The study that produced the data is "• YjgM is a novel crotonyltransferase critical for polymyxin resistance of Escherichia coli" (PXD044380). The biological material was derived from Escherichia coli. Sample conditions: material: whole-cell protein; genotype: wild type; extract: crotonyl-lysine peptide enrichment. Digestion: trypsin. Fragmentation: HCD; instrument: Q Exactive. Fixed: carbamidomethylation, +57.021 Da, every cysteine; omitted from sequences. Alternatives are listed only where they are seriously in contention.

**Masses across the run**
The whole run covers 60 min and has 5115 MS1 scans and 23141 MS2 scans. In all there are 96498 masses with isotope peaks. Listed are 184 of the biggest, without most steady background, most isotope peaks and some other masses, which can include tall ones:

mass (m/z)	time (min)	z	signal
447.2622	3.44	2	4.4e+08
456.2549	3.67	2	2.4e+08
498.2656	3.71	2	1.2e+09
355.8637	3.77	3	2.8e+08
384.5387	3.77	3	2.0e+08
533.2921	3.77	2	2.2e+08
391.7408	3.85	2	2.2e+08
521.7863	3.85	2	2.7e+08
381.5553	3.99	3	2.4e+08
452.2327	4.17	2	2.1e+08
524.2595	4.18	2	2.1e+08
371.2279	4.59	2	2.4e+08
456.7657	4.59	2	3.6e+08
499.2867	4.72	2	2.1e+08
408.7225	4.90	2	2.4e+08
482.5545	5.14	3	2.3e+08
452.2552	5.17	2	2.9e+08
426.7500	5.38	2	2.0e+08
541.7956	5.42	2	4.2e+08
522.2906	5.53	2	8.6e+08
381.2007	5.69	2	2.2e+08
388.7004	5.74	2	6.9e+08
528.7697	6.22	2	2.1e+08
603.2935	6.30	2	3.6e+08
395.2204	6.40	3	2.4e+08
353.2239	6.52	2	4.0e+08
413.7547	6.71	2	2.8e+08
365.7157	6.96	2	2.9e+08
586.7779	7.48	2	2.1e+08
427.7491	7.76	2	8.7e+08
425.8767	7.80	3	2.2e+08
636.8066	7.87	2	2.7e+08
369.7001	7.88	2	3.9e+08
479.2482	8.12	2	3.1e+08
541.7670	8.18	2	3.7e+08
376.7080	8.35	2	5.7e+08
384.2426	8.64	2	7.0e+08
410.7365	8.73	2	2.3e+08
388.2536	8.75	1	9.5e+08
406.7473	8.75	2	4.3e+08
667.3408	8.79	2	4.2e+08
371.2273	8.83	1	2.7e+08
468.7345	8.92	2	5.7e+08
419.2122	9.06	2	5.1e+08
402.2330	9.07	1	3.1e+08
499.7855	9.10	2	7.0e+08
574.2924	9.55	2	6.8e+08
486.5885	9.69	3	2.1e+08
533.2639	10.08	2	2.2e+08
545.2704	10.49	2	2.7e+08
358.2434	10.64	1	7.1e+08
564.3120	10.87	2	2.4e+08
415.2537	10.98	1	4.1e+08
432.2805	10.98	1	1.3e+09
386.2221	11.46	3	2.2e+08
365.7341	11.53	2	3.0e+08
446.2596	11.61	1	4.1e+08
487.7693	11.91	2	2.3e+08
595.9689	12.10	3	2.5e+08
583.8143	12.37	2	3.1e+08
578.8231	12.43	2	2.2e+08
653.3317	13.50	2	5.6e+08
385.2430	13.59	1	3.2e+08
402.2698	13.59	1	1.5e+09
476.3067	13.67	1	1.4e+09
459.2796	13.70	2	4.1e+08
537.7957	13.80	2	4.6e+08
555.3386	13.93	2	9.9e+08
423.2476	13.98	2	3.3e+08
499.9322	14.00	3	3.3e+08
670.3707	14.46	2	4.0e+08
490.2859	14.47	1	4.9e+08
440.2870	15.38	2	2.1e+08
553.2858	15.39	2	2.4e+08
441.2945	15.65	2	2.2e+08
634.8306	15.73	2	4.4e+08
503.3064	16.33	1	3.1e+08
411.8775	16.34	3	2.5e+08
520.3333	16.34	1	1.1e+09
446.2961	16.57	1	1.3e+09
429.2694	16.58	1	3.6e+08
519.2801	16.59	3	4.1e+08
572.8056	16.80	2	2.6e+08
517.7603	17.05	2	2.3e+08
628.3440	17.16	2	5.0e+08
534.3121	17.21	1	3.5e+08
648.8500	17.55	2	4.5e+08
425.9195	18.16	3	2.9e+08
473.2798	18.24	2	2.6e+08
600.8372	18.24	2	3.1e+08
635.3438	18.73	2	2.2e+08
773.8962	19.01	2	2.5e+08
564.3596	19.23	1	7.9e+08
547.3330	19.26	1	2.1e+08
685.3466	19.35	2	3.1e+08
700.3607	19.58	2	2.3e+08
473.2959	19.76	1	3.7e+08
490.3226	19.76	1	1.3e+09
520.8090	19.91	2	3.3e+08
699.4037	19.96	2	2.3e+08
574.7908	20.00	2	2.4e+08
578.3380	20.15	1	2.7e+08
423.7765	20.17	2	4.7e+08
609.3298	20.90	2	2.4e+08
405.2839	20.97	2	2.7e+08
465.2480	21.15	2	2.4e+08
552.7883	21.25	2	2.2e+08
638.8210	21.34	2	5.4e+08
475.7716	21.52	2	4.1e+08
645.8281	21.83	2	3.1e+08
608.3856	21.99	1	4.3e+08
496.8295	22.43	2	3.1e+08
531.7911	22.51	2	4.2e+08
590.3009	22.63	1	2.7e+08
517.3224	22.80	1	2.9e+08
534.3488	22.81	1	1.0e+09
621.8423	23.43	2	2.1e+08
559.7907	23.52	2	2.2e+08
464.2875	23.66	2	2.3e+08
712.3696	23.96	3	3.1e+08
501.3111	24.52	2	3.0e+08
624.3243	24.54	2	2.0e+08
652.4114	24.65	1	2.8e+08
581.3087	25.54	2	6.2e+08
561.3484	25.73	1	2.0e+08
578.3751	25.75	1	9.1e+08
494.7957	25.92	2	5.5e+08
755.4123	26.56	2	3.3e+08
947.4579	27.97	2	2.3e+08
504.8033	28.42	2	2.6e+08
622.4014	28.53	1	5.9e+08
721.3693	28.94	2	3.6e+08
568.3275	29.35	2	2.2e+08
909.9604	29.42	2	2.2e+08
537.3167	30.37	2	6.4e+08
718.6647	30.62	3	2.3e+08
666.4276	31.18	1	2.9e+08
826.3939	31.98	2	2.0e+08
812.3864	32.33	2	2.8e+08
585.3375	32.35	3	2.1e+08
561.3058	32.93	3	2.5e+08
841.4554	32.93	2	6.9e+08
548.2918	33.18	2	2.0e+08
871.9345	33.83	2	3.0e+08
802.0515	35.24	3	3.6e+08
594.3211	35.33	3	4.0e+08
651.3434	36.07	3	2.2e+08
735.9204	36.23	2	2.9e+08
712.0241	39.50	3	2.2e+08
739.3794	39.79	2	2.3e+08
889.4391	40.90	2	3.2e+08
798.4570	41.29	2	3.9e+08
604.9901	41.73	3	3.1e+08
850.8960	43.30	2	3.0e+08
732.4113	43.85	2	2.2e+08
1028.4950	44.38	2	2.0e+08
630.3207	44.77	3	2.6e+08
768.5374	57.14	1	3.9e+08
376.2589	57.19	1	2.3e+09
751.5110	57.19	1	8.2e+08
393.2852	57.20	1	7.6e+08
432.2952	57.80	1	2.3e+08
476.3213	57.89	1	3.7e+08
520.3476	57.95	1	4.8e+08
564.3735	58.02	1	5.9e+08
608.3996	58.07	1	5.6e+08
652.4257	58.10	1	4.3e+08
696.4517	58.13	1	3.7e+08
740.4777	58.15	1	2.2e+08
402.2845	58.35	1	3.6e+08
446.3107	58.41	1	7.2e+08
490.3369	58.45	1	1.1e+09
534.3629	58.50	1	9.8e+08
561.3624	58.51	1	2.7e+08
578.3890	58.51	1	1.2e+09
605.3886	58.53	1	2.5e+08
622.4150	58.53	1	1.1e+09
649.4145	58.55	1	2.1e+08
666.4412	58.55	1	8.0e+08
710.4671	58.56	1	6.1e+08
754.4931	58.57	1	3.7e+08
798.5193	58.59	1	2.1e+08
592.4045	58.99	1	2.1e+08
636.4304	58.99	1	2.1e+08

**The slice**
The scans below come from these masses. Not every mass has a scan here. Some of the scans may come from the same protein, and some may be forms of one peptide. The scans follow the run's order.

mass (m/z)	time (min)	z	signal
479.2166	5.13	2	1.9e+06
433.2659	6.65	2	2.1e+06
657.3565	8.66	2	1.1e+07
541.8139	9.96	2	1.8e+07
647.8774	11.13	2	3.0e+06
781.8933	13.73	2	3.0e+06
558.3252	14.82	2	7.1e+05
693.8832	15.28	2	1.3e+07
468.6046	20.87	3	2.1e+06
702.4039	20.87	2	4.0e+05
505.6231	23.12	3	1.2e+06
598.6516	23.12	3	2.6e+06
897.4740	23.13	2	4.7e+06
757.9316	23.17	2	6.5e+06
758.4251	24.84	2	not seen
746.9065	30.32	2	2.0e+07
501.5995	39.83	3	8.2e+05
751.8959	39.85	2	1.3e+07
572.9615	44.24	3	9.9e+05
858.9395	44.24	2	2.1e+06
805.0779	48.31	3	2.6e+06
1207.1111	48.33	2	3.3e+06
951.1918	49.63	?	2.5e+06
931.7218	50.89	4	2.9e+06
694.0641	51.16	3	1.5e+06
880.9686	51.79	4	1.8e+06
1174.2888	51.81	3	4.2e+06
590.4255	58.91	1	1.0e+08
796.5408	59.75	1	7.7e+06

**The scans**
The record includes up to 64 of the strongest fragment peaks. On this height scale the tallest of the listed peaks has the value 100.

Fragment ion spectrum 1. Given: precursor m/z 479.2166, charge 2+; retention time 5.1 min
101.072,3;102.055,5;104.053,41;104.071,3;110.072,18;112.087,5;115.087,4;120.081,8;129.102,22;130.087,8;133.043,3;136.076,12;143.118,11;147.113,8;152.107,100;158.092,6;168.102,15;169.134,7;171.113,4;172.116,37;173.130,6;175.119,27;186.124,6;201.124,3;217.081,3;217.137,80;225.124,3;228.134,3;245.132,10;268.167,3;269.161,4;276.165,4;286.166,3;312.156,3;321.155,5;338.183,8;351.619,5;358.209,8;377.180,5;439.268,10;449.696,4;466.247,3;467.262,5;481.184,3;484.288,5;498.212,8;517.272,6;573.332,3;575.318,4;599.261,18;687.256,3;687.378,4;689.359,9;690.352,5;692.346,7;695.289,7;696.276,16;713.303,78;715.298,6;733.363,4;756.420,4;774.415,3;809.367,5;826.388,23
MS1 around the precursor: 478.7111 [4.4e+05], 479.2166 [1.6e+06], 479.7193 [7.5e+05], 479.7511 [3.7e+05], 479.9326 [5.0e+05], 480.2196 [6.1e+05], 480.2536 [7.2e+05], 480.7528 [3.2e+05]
Assigned peaks: 217.137 a2, 713.303 y5, 104.053 immonium M, 175.119 y1, 826.388 y6, 599.261 y4, 696.276 y5-NH3, 136.076 immonium Y, 245.132 b2, 498.212 y3, 338.183 y2, 695.289 y5-H2O, 158.092 y1-NH3, 809.367 y6-NH3, 321.155 y2-NH3, 112.087 immonium R-NH3, 481.184 y3-NH3, 133.043 immonium C(cam), 228.134 int. LN
Proposed peptide: MLNTCYR 99%
Protein: DNA-directed RNA polymerase subunit beta' (rpoC, P0A8T8)

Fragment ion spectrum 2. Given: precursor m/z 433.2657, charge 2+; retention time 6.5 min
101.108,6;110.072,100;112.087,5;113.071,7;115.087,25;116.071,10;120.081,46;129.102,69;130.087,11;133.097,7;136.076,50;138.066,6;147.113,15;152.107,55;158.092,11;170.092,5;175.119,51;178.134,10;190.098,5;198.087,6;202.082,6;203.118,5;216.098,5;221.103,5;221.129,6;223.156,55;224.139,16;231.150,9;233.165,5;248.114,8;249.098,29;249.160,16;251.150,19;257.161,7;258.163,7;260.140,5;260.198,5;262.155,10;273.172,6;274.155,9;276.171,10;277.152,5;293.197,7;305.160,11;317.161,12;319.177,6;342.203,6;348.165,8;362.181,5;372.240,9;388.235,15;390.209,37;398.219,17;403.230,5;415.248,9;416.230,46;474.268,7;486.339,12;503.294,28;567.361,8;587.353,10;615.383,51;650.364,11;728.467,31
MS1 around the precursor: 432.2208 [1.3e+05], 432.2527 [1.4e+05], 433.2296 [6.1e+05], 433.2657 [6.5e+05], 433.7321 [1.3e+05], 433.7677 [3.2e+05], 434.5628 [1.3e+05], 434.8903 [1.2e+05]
Assigned peaks: 110.072 immonium H, 223.156 a2, 615.383 y5, 175.119 y1, 728.467 y6, 251.150 b2, 486.339 y4, 158.092 y1-NH3, 257.161 y2-NH3, 342.203 int. IEV, 112.087 immonium R-NH3, 362.181 b3-H2O
Proposed peptide: HIEVIVR 99%
Protein: DNA-directed RNA polymerase subunit beta' (rpoC, P0A8T8)

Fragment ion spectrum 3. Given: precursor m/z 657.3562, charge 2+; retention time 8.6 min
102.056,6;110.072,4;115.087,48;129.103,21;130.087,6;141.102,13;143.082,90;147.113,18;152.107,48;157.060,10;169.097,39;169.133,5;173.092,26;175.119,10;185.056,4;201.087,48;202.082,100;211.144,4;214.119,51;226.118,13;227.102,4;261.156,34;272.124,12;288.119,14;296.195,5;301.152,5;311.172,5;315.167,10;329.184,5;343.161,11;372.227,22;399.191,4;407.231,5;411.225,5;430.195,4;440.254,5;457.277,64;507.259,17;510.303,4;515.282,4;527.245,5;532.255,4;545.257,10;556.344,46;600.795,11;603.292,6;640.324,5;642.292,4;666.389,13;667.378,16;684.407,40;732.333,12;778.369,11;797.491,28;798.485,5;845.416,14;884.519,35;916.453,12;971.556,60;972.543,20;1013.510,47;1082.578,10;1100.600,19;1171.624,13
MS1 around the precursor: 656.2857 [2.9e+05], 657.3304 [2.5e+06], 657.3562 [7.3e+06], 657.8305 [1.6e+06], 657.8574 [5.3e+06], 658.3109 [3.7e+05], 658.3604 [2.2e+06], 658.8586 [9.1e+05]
Assigned peaks: 143.082 b2, 457.277 y3, 971.556 y8, 214.119 b3, 201.087 int. AE, 115.087 a2, 556.344 y4, 684.407 y5, 884.519 y7, 261.156 y2, 797.491 y6, 173.092 int. AE-CO, 129.103 y1-H2O, 1100.600 y9, 147.113 y1, 667.378 y5-NH3, 288.119 int. AES, 1171.624 y10, 272.124 int. AAE, 343.161 b4, 1082.578 y9-H2O, 315.167 a4, 102.056 immonium E, 130.087 y1-NH3, 440.254 y3-NH3, 311.172 int. K(+68.03)N, 329.184 int. SIQ, 296.195 int. VK(+68.03), 430.195 b5
Proposed peptide: AAAESSIQVK(+68.03)NK 99%
Protein: DNA-directed RNA polymerase subunit beta' (rpoC, P0A8T8)

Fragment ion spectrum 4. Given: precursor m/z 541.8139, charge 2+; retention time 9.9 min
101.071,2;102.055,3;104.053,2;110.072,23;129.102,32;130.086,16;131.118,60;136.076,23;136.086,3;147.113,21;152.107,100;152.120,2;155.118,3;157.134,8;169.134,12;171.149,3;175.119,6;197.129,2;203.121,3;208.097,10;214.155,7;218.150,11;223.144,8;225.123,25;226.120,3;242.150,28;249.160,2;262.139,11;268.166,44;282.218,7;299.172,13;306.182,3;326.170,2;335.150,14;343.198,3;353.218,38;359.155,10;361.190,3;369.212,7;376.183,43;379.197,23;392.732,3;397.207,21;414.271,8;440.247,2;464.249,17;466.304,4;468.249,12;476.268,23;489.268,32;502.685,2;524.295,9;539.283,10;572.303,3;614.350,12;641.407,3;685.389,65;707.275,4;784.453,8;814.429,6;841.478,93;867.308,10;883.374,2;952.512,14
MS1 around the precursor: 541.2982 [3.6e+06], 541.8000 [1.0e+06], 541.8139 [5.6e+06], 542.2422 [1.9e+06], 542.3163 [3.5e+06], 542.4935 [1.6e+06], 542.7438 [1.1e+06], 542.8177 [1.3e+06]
Assigned peaks: 841.478 y7, 685.389 y5, 376.183 y3, 353.218 int. GVK(+68.03), 129.102 y1-H2O, 489.268 y4, 242.150 b2, 225.123 b2-NH3, 476.268 y8-H2O^2, 147.113 y1, 130.086 y1-NH3, 952.512 y8-NH3, 299.172 b3, 262.139 y2, 359.155 y3-NH3, 539.283 int. K(+68.03)IND, 784.453 y6, 214.155 a2, 466.304 int. GVK(+68.03)I, 343.198 y5^2, 392.732 y6^2, 101.071 immonium Q
Proposed peptide: LQGVK(+68.03)INDK 99%
Protein: DNA-directed RNA polymerase subunit beta' (rpoC, P0A8T8)

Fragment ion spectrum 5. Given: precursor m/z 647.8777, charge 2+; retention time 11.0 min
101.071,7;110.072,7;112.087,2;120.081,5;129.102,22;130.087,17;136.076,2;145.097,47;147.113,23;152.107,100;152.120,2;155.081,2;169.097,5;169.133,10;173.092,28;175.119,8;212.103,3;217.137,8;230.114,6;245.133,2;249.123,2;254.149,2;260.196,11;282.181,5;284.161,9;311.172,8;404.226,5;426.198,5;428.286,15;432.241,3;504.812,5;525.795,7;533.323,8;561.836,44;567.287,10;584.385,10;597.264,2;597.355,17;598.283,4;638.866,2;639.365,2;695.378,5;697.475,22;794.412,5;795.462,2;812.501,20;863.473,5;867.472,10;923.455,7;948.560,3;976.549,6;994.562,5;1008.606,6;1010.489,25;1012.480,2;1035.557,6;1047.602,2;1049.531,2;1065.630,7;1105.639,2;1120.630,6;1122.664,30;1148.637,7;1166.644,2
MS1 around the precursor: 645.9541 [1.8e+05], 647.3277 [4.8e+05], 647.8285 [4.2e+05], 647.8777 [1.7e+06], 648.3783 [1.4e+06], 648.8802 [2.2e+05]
Assigned peaks: 145.097 a2, 561.836 y10^2, 1122.664 y10, 173.092 b2, 147.113 y1, 129.102 y1-H2O, 697.475 y6, 812.501 y7, 597.355 y11^2, 130.087 y1-NH3, 428.286 y4, 260.196 y2, 584.385 y5, 867.472 b8, 311.172 int. GGK(+68.03), 533.323 y9^2, 1065.630 y9, 1148.637 b11, 1035.557 b10, 230.114 b3, 1008.606 y8, 282.181 int. PAL, 504.812 y8^2, 169.097 int. PA, 426.198 int. GGK(+68.03)D, 598.283 b6, 212.103 b3-H2O, 639.365 p-NH3^2, 254.149 int. GK(+68.03), 638.866 p-H2O^2, 155.081 b2-H2O, 795.462 y7-NH3, 112.087 immonium R-NH3, 1105.639 y10-NH3
Proposed peptide: TAGGK(+68.03)DLRPALK 99%
Protein: DNA-directed RNA polymerase subunit beta' (rpoC, P0A8T8)

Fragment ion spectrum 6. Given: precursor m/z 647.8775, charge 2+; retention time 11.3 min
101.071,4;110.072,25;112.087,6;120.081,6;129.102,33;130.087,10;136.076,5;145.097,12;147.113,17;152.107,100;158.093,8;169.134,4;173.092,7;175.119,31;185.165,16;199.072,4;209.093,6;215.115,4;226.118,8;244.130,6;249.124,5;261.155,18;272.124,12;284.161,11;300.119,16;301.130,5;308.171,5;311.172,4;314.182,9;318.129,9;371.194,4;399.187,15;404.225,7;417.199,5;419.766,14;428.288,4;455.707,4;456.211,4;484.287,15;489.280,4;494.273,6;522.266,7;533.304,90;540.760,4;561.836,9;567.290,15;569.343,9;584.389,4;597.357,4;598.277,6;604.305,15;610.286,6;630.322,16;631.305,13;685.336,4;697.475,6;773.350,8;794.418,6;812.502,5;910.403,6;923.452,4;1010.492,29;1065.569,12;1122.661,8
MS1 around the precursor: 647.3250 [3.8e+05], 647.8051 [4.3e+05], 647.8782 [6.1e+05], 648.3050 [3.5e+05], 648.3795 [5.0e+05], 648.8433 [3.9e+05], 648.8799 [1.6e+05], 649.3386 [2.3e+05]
Same precursor as scan 5 and at about the same time. Recurring here: scan 5's y1, y4, y5, y6, y7, y10, y10^2 and y11^2.
Assigned peaks: 129.102 y1-H2O, 147.113 y1, 145.097 a2, 130.087 y1-NH3, 561.836 y10^2, 1122.661 y10, 173.092 b2, 112.087 immonium R-NH3, 697.475 y6, 812.502 y7, 428.288 y4, 597.357 y11^2, 584.389 y5
Proposed peptide: TAGGK(+68.03)DLRPALK 90%
Protein: DNA-directed RNA polymerase subunit beta' (rpoC, P0A8T8)

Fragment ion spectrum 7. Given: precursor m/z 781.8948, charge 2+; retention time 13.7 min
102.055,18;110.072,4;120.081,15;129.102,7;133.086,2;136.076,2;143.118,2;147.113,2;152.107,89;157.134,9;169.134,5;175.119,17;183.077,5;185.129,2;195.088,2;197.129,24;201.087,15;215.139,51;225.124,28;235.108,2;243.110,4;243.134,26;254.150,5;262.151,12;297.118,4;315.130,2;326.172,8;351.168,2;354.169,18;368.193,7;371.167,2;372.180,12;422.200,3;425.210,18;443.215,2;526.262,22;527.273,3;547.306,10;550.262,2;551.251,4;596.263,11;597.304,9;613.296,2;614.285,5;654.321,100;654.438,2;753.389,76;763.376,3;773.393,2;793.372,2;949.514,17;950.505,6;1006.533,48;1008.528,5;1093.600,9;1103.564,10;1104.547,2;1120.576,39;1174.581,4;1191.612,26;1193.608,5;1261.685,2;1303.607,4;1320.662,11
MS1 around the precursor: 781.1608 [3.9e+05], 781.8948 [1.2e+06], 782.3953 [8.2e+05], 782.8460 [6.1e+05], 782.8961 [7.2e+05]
Assigned peaks: 654.321 y6, 753.389 y7, 215.139 a2, 1006.533 y9, 1120.576 y10, 225.124 b2-H2O, 1191.612 y11, 243.134 b2, 526.262 y4, 354.169 b3-H2O, 425.210 y3, 102.055 a1, 175.119 y1, 949.514 y8, 201.087 int. EA, 372.180 b3, 262.151 y2, 596.263 b6-H2O, 1320.662 y12, 1103.564 y10-NH3, 597.304 y5, 368.193 y7-H2O^2, 183.077 int. EA-H2O, 254.150 int. GK(+68.03), 614.285 b6, 1174.581 y11-NH3, 297.118 int. EAN-H2O, 243.110 int. ANG, 793.372 b7-NH3, 443.215 b4, 136.076 immonium Y, 315.130 int. EAN
Proposed peptide: ELEANGK(+68.03)VGATYSR 99%
Protein: DNA-directed RNA polymerase subunit beta' (rpoC, P0A8T8)

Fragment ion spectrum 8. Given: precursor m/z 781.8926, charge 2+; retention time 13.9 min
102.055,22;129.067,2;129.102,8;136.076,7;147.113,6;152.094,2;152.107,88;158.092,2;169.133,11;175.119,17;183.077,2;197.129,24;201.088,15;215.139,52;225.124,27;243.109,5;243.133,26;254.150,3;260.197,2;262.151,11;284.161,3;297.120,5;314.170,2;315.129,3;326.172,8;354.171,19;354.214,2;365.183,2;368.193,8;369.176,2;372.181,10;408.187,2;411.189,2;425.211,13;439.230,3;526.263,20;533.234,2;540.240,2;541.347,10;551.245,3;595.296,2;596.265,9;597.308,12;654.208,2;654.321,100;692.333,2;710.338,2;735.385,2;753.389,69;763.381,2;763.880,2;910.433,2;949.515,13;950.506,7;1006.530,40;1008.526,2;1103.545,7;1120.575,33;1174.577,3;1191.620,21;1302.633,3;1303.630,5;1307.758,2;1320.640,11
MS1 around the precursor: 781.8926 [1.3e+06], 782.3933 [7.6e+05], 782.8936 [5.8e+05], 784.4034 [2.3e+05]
Same precursor as scan 7 and at about the same time. The peaks in common include scan 7's y5, y6, y7, y8, y9, y10, y11 and y12.
Assigned peaks: 654.321 y6, 753.389 y7, 215.139 a2, 1006.530 y9, 1120.575 y10, 225.124 b2-H2O, 243.133 b2, 102.055 a1, 1191.620 y11, 526.263 y4, 354.171 b3-H2O, 175.119 y1, 201.088 int. EA, 949.515 y8, 425.211 y3, 597.308 y5, 262.151 y2, 1320.640 y12, 372.181 b3, 596.265 b6-H2O, 368.193 y7-H2O^2, 1103.545 y10-NH3, 136.076 immonium Y, 297.120 int. EAN-H2O, 1303.630 y12-NH3, 243.109 int. ANG, 254.150 int. GK(+68.03), 1302.633 y12-H2O, 315.129 int. EAN, 1174.577 y11-NH3, 439.230 int. ANGK(+68.03), 183.077 int. EA-H2O, 129.067 int. GA, 540.240 b5-NH3, 158.092 y1-NH3, 735.385 y7-H2O, 408.187 y3-NH3, 314.170 int. LEA
Proposed peptide: ELEANGK(+68.03)VGATYSR 99%
Protein: DNA-directed RNA polymerase subunit beta' (rpoC, P0A8T8)

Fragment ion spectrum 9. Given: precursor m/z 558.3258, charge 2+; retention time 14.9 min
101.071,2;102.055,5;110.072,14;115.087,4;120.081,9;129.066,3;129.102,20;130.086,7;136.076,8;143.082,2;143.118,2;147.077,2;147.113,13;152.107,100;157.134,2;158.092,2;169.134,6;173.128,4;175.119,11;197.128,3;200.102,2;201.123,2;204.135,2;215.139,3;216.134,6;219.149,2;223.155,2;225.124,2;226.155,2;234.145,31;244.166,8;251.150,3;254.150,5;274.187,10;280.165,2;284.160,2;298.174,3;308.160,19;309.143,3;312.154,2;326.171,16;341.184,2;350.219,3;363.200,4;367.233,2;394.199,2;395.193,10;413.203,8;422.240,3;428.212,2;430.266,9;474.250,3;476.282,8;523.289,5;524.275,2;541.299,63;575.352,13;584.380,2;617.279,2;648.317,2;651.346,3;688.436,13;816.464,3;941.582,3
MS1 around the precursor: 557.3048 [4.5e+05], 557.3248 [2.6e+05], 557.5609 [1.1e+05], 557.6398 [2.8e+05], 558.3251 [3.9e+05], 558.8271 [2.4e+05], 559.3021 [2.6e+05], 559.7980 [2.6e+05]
Assigned peaks: 541.299 b5, 688.436 y6, 575.352 y5, 175.119 y1, 476.282 y4, 523.289 b5-H2O, 363.200 y3, 941.582 y8, 147.077 a2, 367.233 int. GK(+68.03)L, 158.092 y1-NH3, 341.184 int. SGK(+68.03), 428.212 b4, 524.275 b5-NH3
Proposed peptide: SSGK(+68.03)LVITSR 90%
Protein: DNA-directed RNA polymerase subunit beta' (rpoC, P0A8T8)

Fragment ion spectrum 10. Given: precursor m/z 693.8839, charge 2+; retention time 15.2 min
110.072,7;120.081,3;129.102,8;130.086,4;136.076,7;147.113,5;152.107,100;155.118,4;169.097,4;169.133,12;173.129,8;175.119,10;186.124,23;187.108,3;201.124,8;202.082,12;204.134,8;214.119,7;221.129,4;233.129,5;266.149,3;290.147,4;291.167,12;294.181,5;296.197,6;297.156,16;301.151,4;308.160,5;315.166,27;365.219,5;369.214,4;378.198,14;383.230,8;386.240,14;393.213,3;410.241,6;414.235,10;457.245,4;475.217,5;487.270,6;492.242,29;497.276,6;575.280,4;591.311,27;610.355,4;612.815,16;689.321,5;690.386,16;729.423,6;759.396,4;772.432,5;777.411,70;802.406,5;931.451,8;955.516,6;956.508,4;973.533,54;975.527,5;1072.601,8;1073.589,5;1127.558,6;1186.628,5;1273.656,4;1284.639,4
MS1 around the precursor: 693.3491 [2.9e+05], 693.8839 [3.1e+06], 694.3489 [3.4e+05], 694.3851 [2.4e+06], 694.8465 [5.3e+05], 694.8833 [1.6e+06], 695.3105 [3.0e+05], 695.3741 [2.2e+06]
Assigned peaks: 777.411 y8, 973.533 y9, 492.242 y5, 315.166 b3, 591.311 y6, 186.124 y2-H2O, 690.386 y7, 297.156 b3-H2O, 378.198 y4, 386.240 a4, 202.082 int. SN, 291.167 y3, 414.235 b4, 383.230 int. VK(+68.03)S, 204.134 y2, 201.124 b2, 1072.601 y10, 173.129 a2, 129.102 y1-H2O, 214.119 int. NV, 487.270 y9^2, 296.197 int. VK(+68.03), 410.241 int. NVK(+68.03), 497.276 int. SNVK(+68.03), 955.516 y9-H2O, 365.219 int. VK(+68.03)S-H2O, 147.113 y1, 475.217 y5-NH3, 301.151 int. SNV, 956.508 y9-NH3, 130.086 y1-NH3, 610.355 b5, 759.396 y8-H2O, 187.108 y2-NH3
Proposed peptide: LSNVK(+68.03)SVVNSSGK 99%
Protein: DNA-directed RNA polymerase subunit beta' (rpoC, P0A8T8)

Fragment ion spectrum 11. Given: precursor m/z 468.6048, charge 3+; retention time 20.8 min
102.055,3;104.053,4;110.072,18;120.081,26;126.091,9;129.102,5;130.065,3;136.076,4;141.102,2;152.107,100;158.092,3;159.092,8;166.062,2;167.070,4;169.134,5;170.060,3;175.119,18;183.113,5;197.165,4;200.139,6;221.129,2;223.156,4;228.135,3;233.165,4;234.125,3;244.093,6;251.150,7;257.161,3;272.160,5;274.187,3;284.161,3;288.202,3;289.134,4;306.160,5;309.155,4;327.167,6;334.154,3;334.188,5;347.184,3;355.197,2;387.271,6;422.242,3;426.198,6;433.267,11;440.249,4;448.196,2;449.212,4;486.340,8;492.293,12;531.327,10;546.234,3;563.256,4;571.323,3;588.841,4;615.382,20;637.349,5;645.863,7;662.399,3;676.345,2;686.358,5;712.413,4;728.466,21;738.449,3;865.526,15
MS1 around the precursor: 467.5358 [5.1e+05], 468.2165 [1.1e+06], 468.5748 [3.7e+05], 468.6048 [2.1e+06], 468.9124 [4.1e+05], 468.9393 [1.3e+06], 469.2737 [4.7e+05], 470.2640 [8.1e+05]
Against scan 2, this peptide measures about 538.28 Da heavier. Recurring here: scan 2's y1, y4, y5 and y6.
Assigned peaks: 728.466 y6, 615.382 y5, 110.072 immonium H, 175.119 y1, 865.526 y7, 433.267 y7^2, 531.327 y8^2, 486.340 y4, 645.863 y10^2, 426.198 int. NDK(+68.03), 387.271 y3, 200.139 a2, 637.349 y10-NH3^2, 588.841 y9^2, 449.212 int. DK(+68.03)H, 563.256 int. NDK(+68.03)H, 228.135 b2, 158.092 y1-NH3, 274.187 y2, 102.055 immonium E, 257.161 y2-NH3, 676.345 b5
Proposed peptide: INDK(+68.03)HIEVIVR 99%
Protein: DNA-directed RNA polymerase subunit beta' (rpoC, P0A8T8)

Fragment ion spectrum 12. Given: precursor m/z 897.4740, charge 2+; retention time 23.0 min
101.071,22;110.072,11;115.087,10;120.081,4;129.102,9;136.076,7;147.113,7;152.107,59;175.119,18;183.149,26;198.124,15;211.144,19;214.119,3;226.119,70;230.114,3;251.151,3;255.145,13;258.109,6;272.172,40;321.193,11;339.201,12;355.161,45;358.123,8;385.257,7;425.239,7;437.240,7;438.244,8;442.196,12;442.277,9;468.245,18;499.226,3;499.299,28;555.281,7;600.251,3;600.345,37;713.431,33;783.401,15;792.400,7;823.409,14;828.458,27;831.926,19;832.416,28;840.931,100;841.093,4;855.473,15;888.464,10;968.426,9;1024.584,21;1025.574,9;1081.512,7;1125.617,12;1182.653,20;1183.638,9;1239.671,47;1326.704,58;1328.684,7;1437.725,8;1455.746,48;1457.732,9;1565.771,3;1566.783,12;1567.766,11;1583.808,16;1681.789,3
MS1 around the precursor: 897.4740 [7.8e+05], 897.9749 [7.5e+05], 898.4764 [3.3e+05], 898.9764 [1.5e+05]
Assigned peaks: 840.931 y16^2, 226.119 int. PQ, 1326.704 y13, 1455.746 y14, 1239.671 y12, 355.161 int. PQE, 272.172 y2, 600.345 y6, 713.431 y7, 832.416 y16-NH3^2, 499.299 y5, 828.458 y8, 183.149 a2, 101.071 immonium Q, 1024.584 y9, 1182.653 y11, 831.926 y16-H2O^2, 211.144 b2, 468.245 b4, 175.119 y1, 1583.808 y15, 783.401 y15-H2O^2, 198.124 int. PQ-CO, 255.145 y2-NH3, 442.196 int. PQES, 1566.783 y15-NH3, 339.201 b3, 1125.617 y10, 321.193 b3-H2O, 888.464 p-H2O^2, 442.277 y4, 1437.725 y14-H2O, 1081.512 b10, 792.400 y15^2, 555.281 b5, 385.257 y3, 425.239 int. K(+68.03)DI, 258.109 int. QE, 230.114 int. QE-CO
Proposed peptide: IPQESGGTK(+68.03)DITGGLPR 99%
Protein: DNA-directed RNA polymerase subunit beta' (rpoC, P0A8T8)

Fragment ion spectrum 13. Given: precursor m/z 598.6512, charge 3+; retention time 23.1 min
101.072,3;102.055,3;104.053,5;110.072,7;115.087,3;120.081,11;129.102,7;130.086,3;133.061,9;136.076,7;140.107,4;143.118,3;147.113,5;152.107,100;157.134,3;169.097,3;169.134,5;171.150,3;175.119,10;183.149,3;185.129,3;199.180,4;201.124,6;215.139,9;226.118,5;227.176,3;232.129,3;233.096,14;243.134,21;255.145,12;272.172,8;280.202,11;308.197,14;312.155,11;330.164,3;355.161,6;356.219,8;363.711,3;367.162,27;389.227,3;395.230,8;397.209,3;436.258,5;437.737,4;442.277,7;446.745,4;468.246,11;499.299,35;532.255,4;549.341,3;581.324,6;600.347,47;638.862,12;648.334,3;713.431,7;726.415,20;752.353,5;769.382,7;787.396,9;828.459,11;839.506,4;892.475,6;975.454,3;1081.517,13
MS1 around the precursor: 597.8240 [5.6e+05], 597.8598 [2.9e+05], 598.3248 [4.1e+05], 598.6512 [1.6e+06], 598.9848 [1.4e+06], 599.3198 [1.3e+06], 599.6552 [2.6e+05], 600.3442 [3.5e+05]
The same neutral mass as scan 12, at another charge and at about the same time. Shared peaks include scan 12's b10, y1, y2, y4, y5, y6, y7 and y8.
Assigned peaks: 600.347 y6, 499.299 y5, 1081.517 b10, 255.145 y2-NH3, 828.459 y8, 468.246 b4, 312.155 int. DIT-H2O, 175.119 y1, 272.172 y2, 713.431 y7, 442.277 y4, 355.161 int. PQE, 752.353 b8-H2O, 532.255 b10-H2O^2, 102.055 immonium E, 101.072 immonium Q, 648.334 b12^2, 183.149 a2, 330.164 int. DIT
Proposed peptide: IPQESGGTK(+68.03)DITGGLPR 99%
Protein: DNA-directed RNA polymerase subunit beta' (rpoC, P0A8T8)

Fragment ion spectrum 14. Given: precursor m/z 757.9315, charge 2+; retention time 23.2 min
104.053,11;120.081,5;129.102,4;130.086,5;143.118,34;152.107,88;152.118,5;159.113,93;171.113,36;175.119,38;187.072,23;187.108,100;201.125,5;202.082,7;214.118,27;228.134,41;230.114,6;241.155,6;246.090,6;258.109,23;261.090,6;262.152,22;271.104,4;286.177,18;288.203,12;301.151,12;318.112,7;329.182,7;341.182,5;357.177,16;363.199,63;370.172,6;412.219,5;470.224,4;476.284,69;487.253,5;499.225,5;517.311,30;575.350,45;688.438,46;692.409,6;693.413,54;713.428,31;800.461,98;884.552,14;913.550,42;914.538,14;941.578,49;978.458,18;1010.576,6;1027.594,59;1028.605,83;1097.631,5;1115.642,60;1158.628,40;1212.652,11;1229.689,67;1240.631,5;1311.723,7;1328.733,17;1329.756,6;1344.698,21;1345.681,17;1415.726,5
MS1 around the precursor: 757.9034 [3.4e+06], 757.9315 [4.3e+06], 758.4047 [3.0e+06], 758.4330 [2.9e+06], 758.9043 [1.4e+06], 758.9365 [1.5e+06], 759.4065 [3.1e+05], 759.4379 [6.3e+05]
Relative to scan 9, this peptide measures about 399.21 Da heavier. Recurring here: scan 9's y1, y3, y4, y5, y6 and y8.
Assigned peaks: 187.108 b2, 159.113 a2, 1028.605 y9, 476.284 y4, 1229.689 y11, 363.199 y3, 1115.642 y10, 941.578 y8, 688.438 y6, 575.350 y5, 175.119 y1, 214.118 int. VN, 262.152 y2, 286.177 b3, 884.552 y7, 301.151 int. VNS, 1212.652 y11-NH3, 202.082 int. NS, 1311.723 y12-NH3, 487.253 b5, 1097.631 y10-H2O, 341.182 int. SGK(+68.03), 470.224 b5-NH3
Proposed peptide: SVVNSSGK(+68.03)LVITSR 99%
Protein: DNA-directed RNA polymerase subunit beta' (rpoC, P0A8T8)

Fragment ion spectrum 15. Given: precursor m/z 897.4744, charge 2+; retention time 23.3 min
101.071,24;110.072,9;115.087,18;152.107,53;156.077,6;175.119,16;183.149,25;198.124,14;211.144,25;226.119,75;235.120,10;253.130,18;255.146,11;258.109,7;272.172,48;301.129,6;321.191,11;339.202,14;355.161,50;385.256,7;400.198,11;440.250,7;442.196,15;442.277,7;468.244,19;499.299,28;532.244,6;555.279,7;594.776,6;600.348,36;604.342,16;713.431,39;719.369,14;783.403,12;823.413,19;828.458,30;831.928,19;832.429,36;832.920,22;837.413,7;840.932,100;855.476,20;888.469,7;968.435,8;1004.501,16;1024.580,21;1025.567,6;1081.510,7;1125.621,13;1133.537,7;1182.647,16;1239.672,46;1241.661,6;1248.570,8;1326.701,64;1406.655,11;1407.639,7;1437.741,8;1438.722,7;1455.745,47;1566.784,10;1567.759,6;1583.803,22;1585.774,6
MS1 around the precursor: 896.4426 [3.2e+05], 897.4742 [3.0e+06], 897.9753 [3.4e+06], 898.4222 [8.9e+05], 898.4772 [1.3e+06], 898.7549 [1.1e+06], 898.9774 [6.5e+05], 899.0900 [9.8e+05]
Same precursor as scan 12 and at about the same time. Shared peaks include that scan's y9, y10, y11, y12, y13, y14, y15 and y16^2.
Assigned peaks: 840.932 y16^2, 226.119 int. PQ, 1326.701 y13, 355.161 int. PQE, 272.172 y2, 1455.745 y14, 1239.672 y12, 713.431 y7, 600.348 y6, 832.429 y16-H2O^2 13C, 828.458 y8, 499.299 y5, 183.149 a2, 211.144 b2, 101.071 immonium Q, 1583.803 y15, 1024.580 y9, 831.928 y16-H2O^2, 468.244 b4, 1182.647 y11, 175.119 y1, 442.196 int. PQES, 339.202 b3, 719.369 y14-H2O^2, 198.124 int. PQ-CO, 1125.621 y10, 783.403 y15-H2O^2, 255.146 y2-NH3, 321.191 b3-H2O, 1566.784 y15-NH3, 1437.741 y14-H2O, 555.279 b5, 442.277 y4, 258.109 int. QE, 1081.510 b10, 888.469 p-H2O^2, 1438.722 y14-NH3, 385.256 y3, 440.250 a4
Proposed peptide: IPQESGGTK(+68.03)DITGGLPR 99%
Protein: DNA-directed RNA polymerase subunit beta' (rpoC, P0A8T8)

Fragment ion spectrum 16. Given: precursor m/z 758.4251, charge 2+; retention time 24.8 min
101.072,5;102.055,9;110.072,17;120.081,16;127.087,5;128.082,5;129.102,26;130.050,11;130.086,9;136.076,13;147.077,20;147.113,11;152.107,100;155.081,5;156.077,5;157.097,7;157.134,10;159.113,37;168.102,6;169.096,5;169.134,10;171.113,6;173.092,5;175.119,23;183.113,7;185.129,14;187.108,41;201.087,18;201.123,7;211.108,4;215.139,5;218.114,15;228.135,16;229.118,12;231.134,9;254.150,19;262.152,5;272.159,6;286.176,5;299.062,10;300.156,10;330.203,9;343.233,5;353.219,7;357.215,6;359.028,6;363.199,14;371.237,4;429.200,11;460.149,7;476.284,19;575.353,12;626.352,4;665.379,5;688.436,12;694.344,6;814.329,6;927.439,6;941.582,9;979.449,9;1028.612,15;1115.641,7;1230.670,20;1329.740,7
Relative to scan 14, the neutral mass is about 0.99 Da heavier. Shared peaks include scan 14's y2, y3, y4, y5, y6, y8, y9 and y10. Moved by the same mass: scan 14's y11 to 1230.670.
Assigned peaks: 187.108 b2, 159.113 a2, 175.119 y1, 1230.670 y11, 476.284 y4, 1028.612 y9, 363.199 y3, 575.353 y5, 688.436 y6, 941.582 y8, 1115.641 y10, 1329.740 y12, 665.379 y12^2, 262.152 y2, 169.096 b2-H2O, 286.176 b3
Proposed peptide: SVVN(+0.98)SSGK(+68.03)LVITSR 90%
Protein: DNA-directed RNA polymerase subunit beta' (rpoC, P0A8T8)

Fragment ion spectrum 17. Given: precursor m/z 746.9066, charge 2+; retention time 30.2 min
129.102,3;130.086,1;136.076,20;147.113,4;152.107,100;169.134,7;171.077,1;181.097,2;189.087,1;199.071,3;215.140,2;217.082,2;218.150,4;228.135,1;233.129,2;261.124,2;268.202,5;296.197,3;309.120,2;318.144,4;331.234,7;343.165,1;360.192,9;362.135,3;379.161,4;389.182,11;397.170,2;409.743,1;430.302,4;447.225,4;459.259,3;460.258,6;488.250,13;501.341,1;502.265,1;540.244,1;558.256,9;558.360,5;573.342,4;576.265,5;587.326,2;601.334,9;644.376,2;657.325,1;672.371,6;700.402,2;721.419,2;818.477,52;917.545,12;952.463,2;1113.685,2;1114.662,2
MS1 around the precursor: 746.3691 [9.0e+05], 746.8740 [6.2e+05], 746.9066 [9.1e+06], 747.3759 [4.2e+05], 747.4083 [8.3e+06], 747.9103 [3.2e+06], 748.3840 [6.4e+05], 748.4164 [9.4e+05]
Assigned peaks: 818.477 y8, 136.076 immonium Y, 488.250 int. PYGAV, 917.545 y9, 389.182 int. PYGA, 360.192 int. VPY, 558.256 b4-H2O, 601.334 int. PYGAVL, 331.234 y3, 558.360 y6, 576.265 b4, 147.113 y1, 430.302 y4, 447.225 int. SYK(+68.03), 218.150 y2, 318.144 int. PYG, 362.135 b3-H2O, 459.259 int. YK(+68.03)V, 199.071 b2-H2O, 129.102 y1-H2O, 721.419 y7, 217.082 b2, 189.087 a2, 130.086 y1-NH3, 409.743 y8^2, 501.341 y5, 228.135 int. GAV, 657.325 b5-H2O
Proposed peptide: ESYK(+68.03)VPYGAVLAK 99%
Protein: DNA-directed RNA polymerase subunit beta' (rpoC, P0A8T8)

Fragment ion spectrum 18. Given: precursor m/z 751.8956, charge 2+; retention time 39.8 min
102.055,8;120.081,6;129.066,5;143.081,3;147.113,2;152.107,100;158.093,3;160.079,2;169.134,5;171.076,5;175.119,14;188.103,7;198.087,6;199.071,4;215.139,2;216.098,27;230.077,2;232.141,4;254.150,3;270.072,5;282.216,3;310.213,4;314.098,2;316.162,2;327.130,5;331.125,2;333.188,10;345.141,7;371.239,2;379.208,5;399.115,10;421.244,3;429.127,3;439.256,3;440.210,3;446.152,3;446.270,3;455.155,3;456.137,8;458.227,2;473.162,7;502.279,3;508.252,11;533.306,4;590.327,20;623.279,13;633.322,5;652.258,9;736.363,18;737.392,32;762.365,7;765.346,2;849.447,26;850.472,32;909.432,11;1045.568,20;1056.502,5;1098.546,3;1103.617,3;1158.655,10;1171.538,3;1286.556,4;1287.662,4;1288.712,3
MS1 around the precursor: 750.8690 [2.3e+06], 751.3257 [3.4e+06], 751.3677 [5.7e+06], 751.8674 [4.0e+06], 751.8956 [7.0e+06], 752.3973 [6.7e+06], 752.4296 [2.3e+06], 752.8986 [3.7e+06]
Assigned peaks: 216.098 b2, 849.447 y7, 1045.568 y8, 736.363 y6, 175.119 y1, 623.279 y5, 508.252 y4, 1158.655 y9, 102.055 immonium E, 188.103 a2, 345.141 b3, 198.087 b2-H2O, 120.081 immonium F, 379.208 y3, 327.130 b3-H2O, 232.141 y2, 199.071 b2-NH3, 421.244 int. ELK(+68.03)-H2O, 158.093 y1-NH3, 439.256 int. ELK(+68.03), 440.210 b4-H2O, 458.227 b4
Proposed peptide: NTELK(+68.03)LIDEFGR 99%
Protein: DNA-directed RNA polymerase subunit beta' (rpoC, P0A8T8)

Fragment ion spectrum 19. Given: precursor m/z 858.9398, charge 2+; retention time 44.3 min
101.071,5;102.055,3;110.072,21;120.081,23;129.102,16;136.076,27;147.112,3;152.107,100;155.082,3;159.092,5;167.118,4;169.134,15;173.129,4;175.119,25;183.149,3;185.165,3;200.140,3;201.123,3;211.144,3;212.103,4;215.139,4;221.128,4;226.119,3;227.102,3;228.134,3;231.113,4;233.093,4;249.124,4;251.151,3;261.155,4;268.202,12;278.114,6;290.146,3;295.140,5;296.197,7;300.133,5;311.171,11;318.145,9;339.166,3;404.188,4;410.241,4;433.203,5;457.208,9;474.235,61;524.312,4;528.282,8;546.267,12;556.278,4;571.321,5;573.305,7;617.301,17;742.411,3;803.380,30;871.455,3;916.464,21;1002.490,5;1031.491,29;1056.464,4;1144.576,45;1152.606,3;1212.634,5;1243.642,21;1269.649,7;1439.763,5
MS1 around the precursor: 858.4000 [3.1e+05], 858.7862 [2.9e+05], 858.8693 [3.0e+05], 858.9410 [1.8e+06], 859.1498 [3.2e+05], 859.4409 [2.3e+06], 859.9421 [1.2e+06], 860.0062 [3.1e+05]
Assigned peaks: 474.235 b3, 1144.576 y10, 803.380 y7, 1031.491 y9, 136.076 immonium Y, 175.119 y1, 1243.642 y11, 916.464 y8, 617.301 y6, 268.202 int. K(+68.03)V-CO, 546.267 y5, 311.171 int. NK(+68.03), 457.208 b3-NH3, 528.282 int. IDIW, 296.197 int. K(+68.03)V, 573.305 b4, 278.114 b2, 159.092 immonium W, 1439.763 y12, 410.241 int. NK(+68.03)V, 404.188 y3, 524.312 int. K(+68.03)VID, 556.278 b4-NH3, 290.146 y2
Proposed peptide: YNK(+68.03)VIDIWAAANDR 99%
Protein: DNA-directed RNA polymerase subunit beta' (rpoC, P0A8T8)

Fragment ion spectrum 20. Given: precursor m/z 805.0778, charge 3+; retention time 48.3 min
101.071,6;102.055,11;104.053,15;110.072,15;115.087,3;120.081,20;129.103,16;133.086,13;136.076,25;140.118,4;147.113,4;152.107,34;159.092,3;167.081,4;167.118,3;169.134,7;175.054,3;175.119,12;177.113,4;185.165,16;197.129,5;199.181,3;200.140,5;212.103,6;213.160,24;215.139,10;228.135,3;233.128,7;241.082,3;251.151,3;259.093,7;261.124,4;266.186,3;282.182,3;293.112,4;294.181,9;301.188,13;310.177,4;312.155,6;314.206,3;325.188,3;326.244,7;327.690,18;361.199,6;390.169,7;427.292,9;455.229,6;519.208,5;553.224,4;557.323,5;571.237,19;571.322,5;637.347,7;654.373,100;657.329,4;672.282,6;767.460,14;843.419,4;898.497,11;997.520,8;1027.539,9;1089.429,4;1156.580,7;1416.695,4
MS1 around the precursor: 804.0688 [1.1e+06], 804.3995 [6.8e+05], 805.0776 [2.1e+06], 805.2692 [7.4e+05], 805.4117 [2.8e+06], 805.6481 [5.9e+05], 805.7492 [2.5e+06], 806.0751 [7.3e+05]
Assigned peaks: 654.373 y4, 136.076 immonium Y, 213.160 b2, 571.237 int. PVDGSD, 327.690 y4^2, 185.165 a2, 104.053 immonium M, 767.460 y5, 175.119 y1, 898.497 y6, 102.055 immonium E, 215.139 int. IT, 1027.539 y7, 427.292 b4, 294.181 int. PK(+68.03), 997.520 b10, 169.134 int. PV-CO, 390.169 int. PYE, 637.347 y4-NH3, 259.093 int. EE, 233.128 int. PY-CO, 1156.580 y8, 326.244 b3, 312.155 int. PVD, 361.199 y2, 197.129 int. PV, 557.323 y3, 519.208 int. PYEE, 261.124 int. PY, 1416.695 y10, 293.112 int. YE, 159.092 immonium W, 241.082 int. EE-H2O, 314.206 int. VIT, 266.186 int. PK(+68.03)-CO
Proposed peptide: LVITPVDGSDPYEEMIPK(+68.03)WR 99%
Protein: DNA-directed RNA polymerase subunit beta' (rpoC, P0A8T8)

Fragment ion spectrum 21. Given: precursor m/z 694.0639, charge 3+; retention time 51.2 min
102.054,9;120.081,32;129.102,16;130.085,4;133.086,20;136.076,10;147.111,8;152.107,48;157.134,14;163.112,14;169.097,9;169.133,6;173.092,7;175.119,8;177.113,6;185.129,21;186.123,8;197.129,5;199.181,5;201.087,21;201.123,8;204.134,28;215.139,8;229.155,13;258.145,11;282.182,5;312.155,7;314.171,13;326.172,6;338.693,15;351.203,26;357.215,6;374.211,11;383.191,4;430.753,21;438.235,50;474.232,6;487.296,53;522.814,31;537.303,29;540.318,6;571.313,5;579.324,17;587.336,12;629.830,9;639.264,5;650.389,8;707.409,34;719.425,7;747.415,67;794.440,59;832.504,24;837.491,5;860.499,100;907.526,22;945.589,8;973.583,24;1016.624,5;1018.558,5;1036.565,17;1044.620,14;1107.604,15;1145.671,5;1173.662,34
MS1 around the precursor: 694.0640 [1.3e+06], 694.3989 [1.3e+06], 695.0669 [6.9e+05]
Assigned peaks: 860.499 b7, 747.415 b6, 794.440 y8, 487.296 b8^2, 438.235 y4, 707.409 y7, 1173.662 b10, 120.081 immonium F, 522.814 b9^2, 537.303 y5, 204.134 y2, 351.203 y3, 973.583 b8, 832.504 a7, 907.526 y9, 430.753 b7^2, 201.087 int. AE, 185.129 int. AI, 1036.565 y10, 579.324 b4, 129.102 y1-H2O, 338.693 b5^2, 1107.604 y11, 1044.620 b9, 157.134 int. AI-CO, 314.171 int. LAE, 587.336 b10^2, 258.145 int. ISG, 374.211 b6^2, 169.097 int. PA, 102.054 immonium E, 945.589 a8, 650.389 y6, 147.111 y1, 201.123 int. IS, 186.123 y2-H2O, 173.092 int. AE-CO, 719.425 a6, 326.172 int. K(+68.03)E, 357.215 int. SGIV, 1145.671 a10, 1016.624 a9, 282.182 int. PAI, 1018.558 y10-H2O, 130.085 y1-NH3
Proposed peptide: RPK(+68.03)EPAILAEISGIVSFGK 99%
Protein: DNA-directed RNA polymerase subunit beta' (rpoC, P0A8T8)

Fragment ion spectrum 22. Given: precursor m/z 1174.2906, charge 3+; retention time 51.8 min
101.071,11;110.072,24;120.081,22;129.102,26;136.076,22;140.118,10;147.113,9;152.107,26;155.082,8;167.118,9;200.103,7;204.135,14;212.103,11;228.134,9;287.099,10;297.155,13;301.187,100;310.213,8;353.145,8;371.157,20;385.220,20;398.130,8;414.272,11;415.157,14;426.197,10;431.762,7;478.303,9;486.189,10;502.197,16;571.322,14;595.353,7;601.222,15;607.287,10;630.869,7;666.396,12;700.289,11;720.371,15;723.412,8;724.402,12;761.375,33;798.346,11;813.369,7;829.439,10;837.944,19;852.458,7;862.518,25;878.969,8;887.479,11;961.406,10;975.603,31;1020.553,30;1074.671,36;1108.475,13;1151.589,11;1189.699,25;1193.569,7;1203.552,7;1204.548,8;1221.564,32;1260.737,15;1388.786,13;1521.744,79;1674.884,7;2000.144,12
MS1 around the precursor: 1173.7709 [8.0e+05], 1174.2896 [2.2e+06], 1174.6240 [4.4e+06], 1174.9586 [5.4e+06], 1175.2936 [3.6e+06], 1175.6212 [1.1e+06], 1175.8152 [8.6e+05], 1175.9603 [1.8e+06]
Assigned peaks: 301.187 y3, 1521.744 y14, 1074.671 b9, 761.375 y14^2, 975.603 b8, 1020.553 y9, 129.102 y1-H2O, 862.518 b7, 1189.699 b10, 120.081 immonium F, 136.076 immonium Y, 385.220 b3, 371.157 int. PGTD, 837.944 b15^2, 502.197 int. PGTDM, 720.371 int. PAQYFL, 1260.737 b11, 204.135 y2, 415.157 int. QGND, 297.155 int. PAQ, 1388.786 b12, 666.396 b6, 724.402 y6, 414.272 y4, 101.071 immonium Q, 887.479 b16^2, 1151.589 y10, 607.287 int. PAQYF, 287.099 int. GND, 829.439 b15-NH3^2, 478.303 int. PALK(+68.03), 147.113 y1, 723.412 b13^2, 310.213 int. LK(+68.03), 878.969 b16-NH3^2, 155.082 int. PG, 1674.884 b15, 595.353 b10^2, 630.869 b11^2, 431.762 b7^2, 852.458 y7, 200.103 int. AQ
Proposed peptide: DLRPALK(+68.03)IVDAQGNDVLIPGTDMPAQYFLPGK 99%
Protein: DNA-directed RNA polymerase subunit beta' (rpoC, P0A8T8)

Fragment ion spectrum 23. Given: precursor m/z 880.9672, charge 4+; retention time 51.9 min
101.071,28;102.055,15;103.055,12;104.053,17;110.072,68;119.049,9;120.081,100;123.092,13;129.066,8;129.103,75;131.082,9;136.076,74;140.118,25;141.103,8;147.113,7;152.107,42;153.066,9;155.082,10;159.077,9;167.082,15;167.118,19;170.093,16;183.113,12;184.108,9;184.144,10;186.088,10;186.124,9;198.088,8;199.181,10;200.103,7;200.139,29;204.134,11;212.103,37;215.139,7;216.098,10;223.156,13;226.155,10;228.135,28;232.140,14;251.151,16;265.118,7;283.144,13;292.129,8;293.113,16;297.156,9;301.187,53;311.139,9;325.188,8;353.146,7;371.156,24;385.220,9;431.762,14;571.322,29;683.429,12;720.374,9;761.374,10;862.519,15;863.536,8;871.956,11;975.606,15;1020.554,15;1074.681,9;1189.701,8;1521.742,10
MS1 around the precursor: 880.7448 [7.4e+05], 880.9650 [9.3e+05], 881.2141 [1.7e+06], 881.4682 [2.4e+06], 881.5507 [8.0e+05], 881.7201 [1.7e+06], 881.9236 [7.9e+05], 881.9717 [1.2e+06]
Same neutral mass as scan 22, in a different charge state and at about the same time. Recurring here: that scan's b8, b10, y1, y2, y3, y9, y14 and y14^2.
Assigned peaks: 120.081 immonium F, 129.103 y1-H2O, 136.076 immonium Y, 301.187 y3, 101.071 immonium Q, 371.156 int. PGTD, 104.053 immonium M, 975.606 b8, 862.519 b7, 1020.554 y9, 431.762 b7^2, 204.134 y2, 1521.742 y14, 761.374 y14^2, 297.156 int. PAQ, 186.124 y2-H2O, 184.108 b3-H2O^2, 720.374 int. PAQYFL, 385.220 b3, 325.188 b6-NH3^2, 1189.701 b10, 147.113 y1
Proposed peptide: DLRPALK(+68.03)IVDAQGNDVLIPGTDMPAQYFLPGK 90%
Protein: DNA-directed RNA polymerase subunit beta' (rpoC, P0A8T8)

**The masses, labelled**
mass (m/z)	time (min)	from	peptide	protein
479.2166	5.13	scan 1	MLNTCYR	rpoC
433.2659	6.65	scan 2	HIEVIVR	rpoC
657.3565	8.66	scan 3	AAAESSIQVK(+68.03)NK	rpoC
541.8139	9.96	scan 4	LQGVK(+68.03)INDK	rpoC
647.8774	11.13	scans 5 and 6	TAGGK(+68.03)DLRPALK	rpoC
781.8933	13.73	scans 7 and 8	ELEANGK(+68.03)VGATYSR	rpoC
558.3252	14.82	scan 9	SSGK(+68.03)LVITSR	rpoC
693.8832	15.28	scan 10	LSNVK(+68.03)SVVNSSGK	rpoC
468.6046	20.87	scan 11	INDK(+68.03)HIEVIVR	rpoC
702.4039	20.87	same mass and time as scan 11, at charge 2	INDK(+68.03)HIEVIVR	rpoC
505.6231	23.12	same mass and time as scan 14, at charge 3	SVVNSSGK(+68.03)LVITSR	rpoC
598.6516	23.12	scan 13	IPQESGGTK(+68.03)DITGGLPR	rpoC
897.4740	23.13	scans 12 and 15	IPQESGGTK(+68.03)DITGGLPR	rpoC
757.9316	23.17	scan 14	SVVNSSGK(+68.03)LVITSR	rpoC
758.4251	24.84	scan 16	SVVN(+0.98)SSGK(+68.03)LVITSR	rpoC
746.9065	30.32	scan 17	ESYK(+68.03)VPYGAVLAK	rpoC
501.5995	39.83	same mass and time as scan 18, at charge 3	NTELK(+68.03)LIDEFGR	rpoC
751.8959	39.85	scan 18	NTELK(+68.03)LIDEFGR	rpoC
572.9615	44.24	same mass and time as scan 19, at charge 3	YNK(+68.03)VIDIWAAANDR	rpoC
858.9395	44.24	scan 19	YNK(+68.03)VIDIWAAANDR	rpoC
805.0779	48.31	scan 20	LVITPVDGSDPYEEMIPK(+68.03)WR	rpoC
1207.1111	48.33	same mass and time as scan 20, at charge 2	LVITPVDGSDPYEEMIPK(+68.03)WR	rpoC
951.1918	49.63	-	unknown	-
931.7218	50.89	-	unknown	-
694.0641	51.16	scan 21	RPK(+68.03)EPAILAEISGIVSFGK	rpoC
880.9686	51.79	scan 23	DLRPALK(+68.03)IVDAQGNDVLIPGTDMPAQYFLPGK	rpoC
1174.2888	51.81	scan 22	DLRPALK(+68.03)IVDAQGNDVLIPGTDMPAQYFLPGK	rpoC
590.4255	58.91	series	probably an ethoxylated polymer, one of a series with steps of C2H4O	-
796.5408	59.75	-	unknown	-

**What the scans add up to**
- Scans 1, 2, 3, 4, 5, 6, 7, 8, 9, 10, 11, 12, 13, 14, 15, 16, 17, 18, 19, 20, 21, 22 and 23: 17 peptides of DNA-directed RNA polymerase subunit beta' (rpoC, P0A8T8). These scans cover residues 604-610, 679-692, 944-955, 960-990, 993-1005, 1068-1104, 1124-1140, 1149-1167, 1175-1194, 1243-1258 and 1291-1304 of its 1407 residues.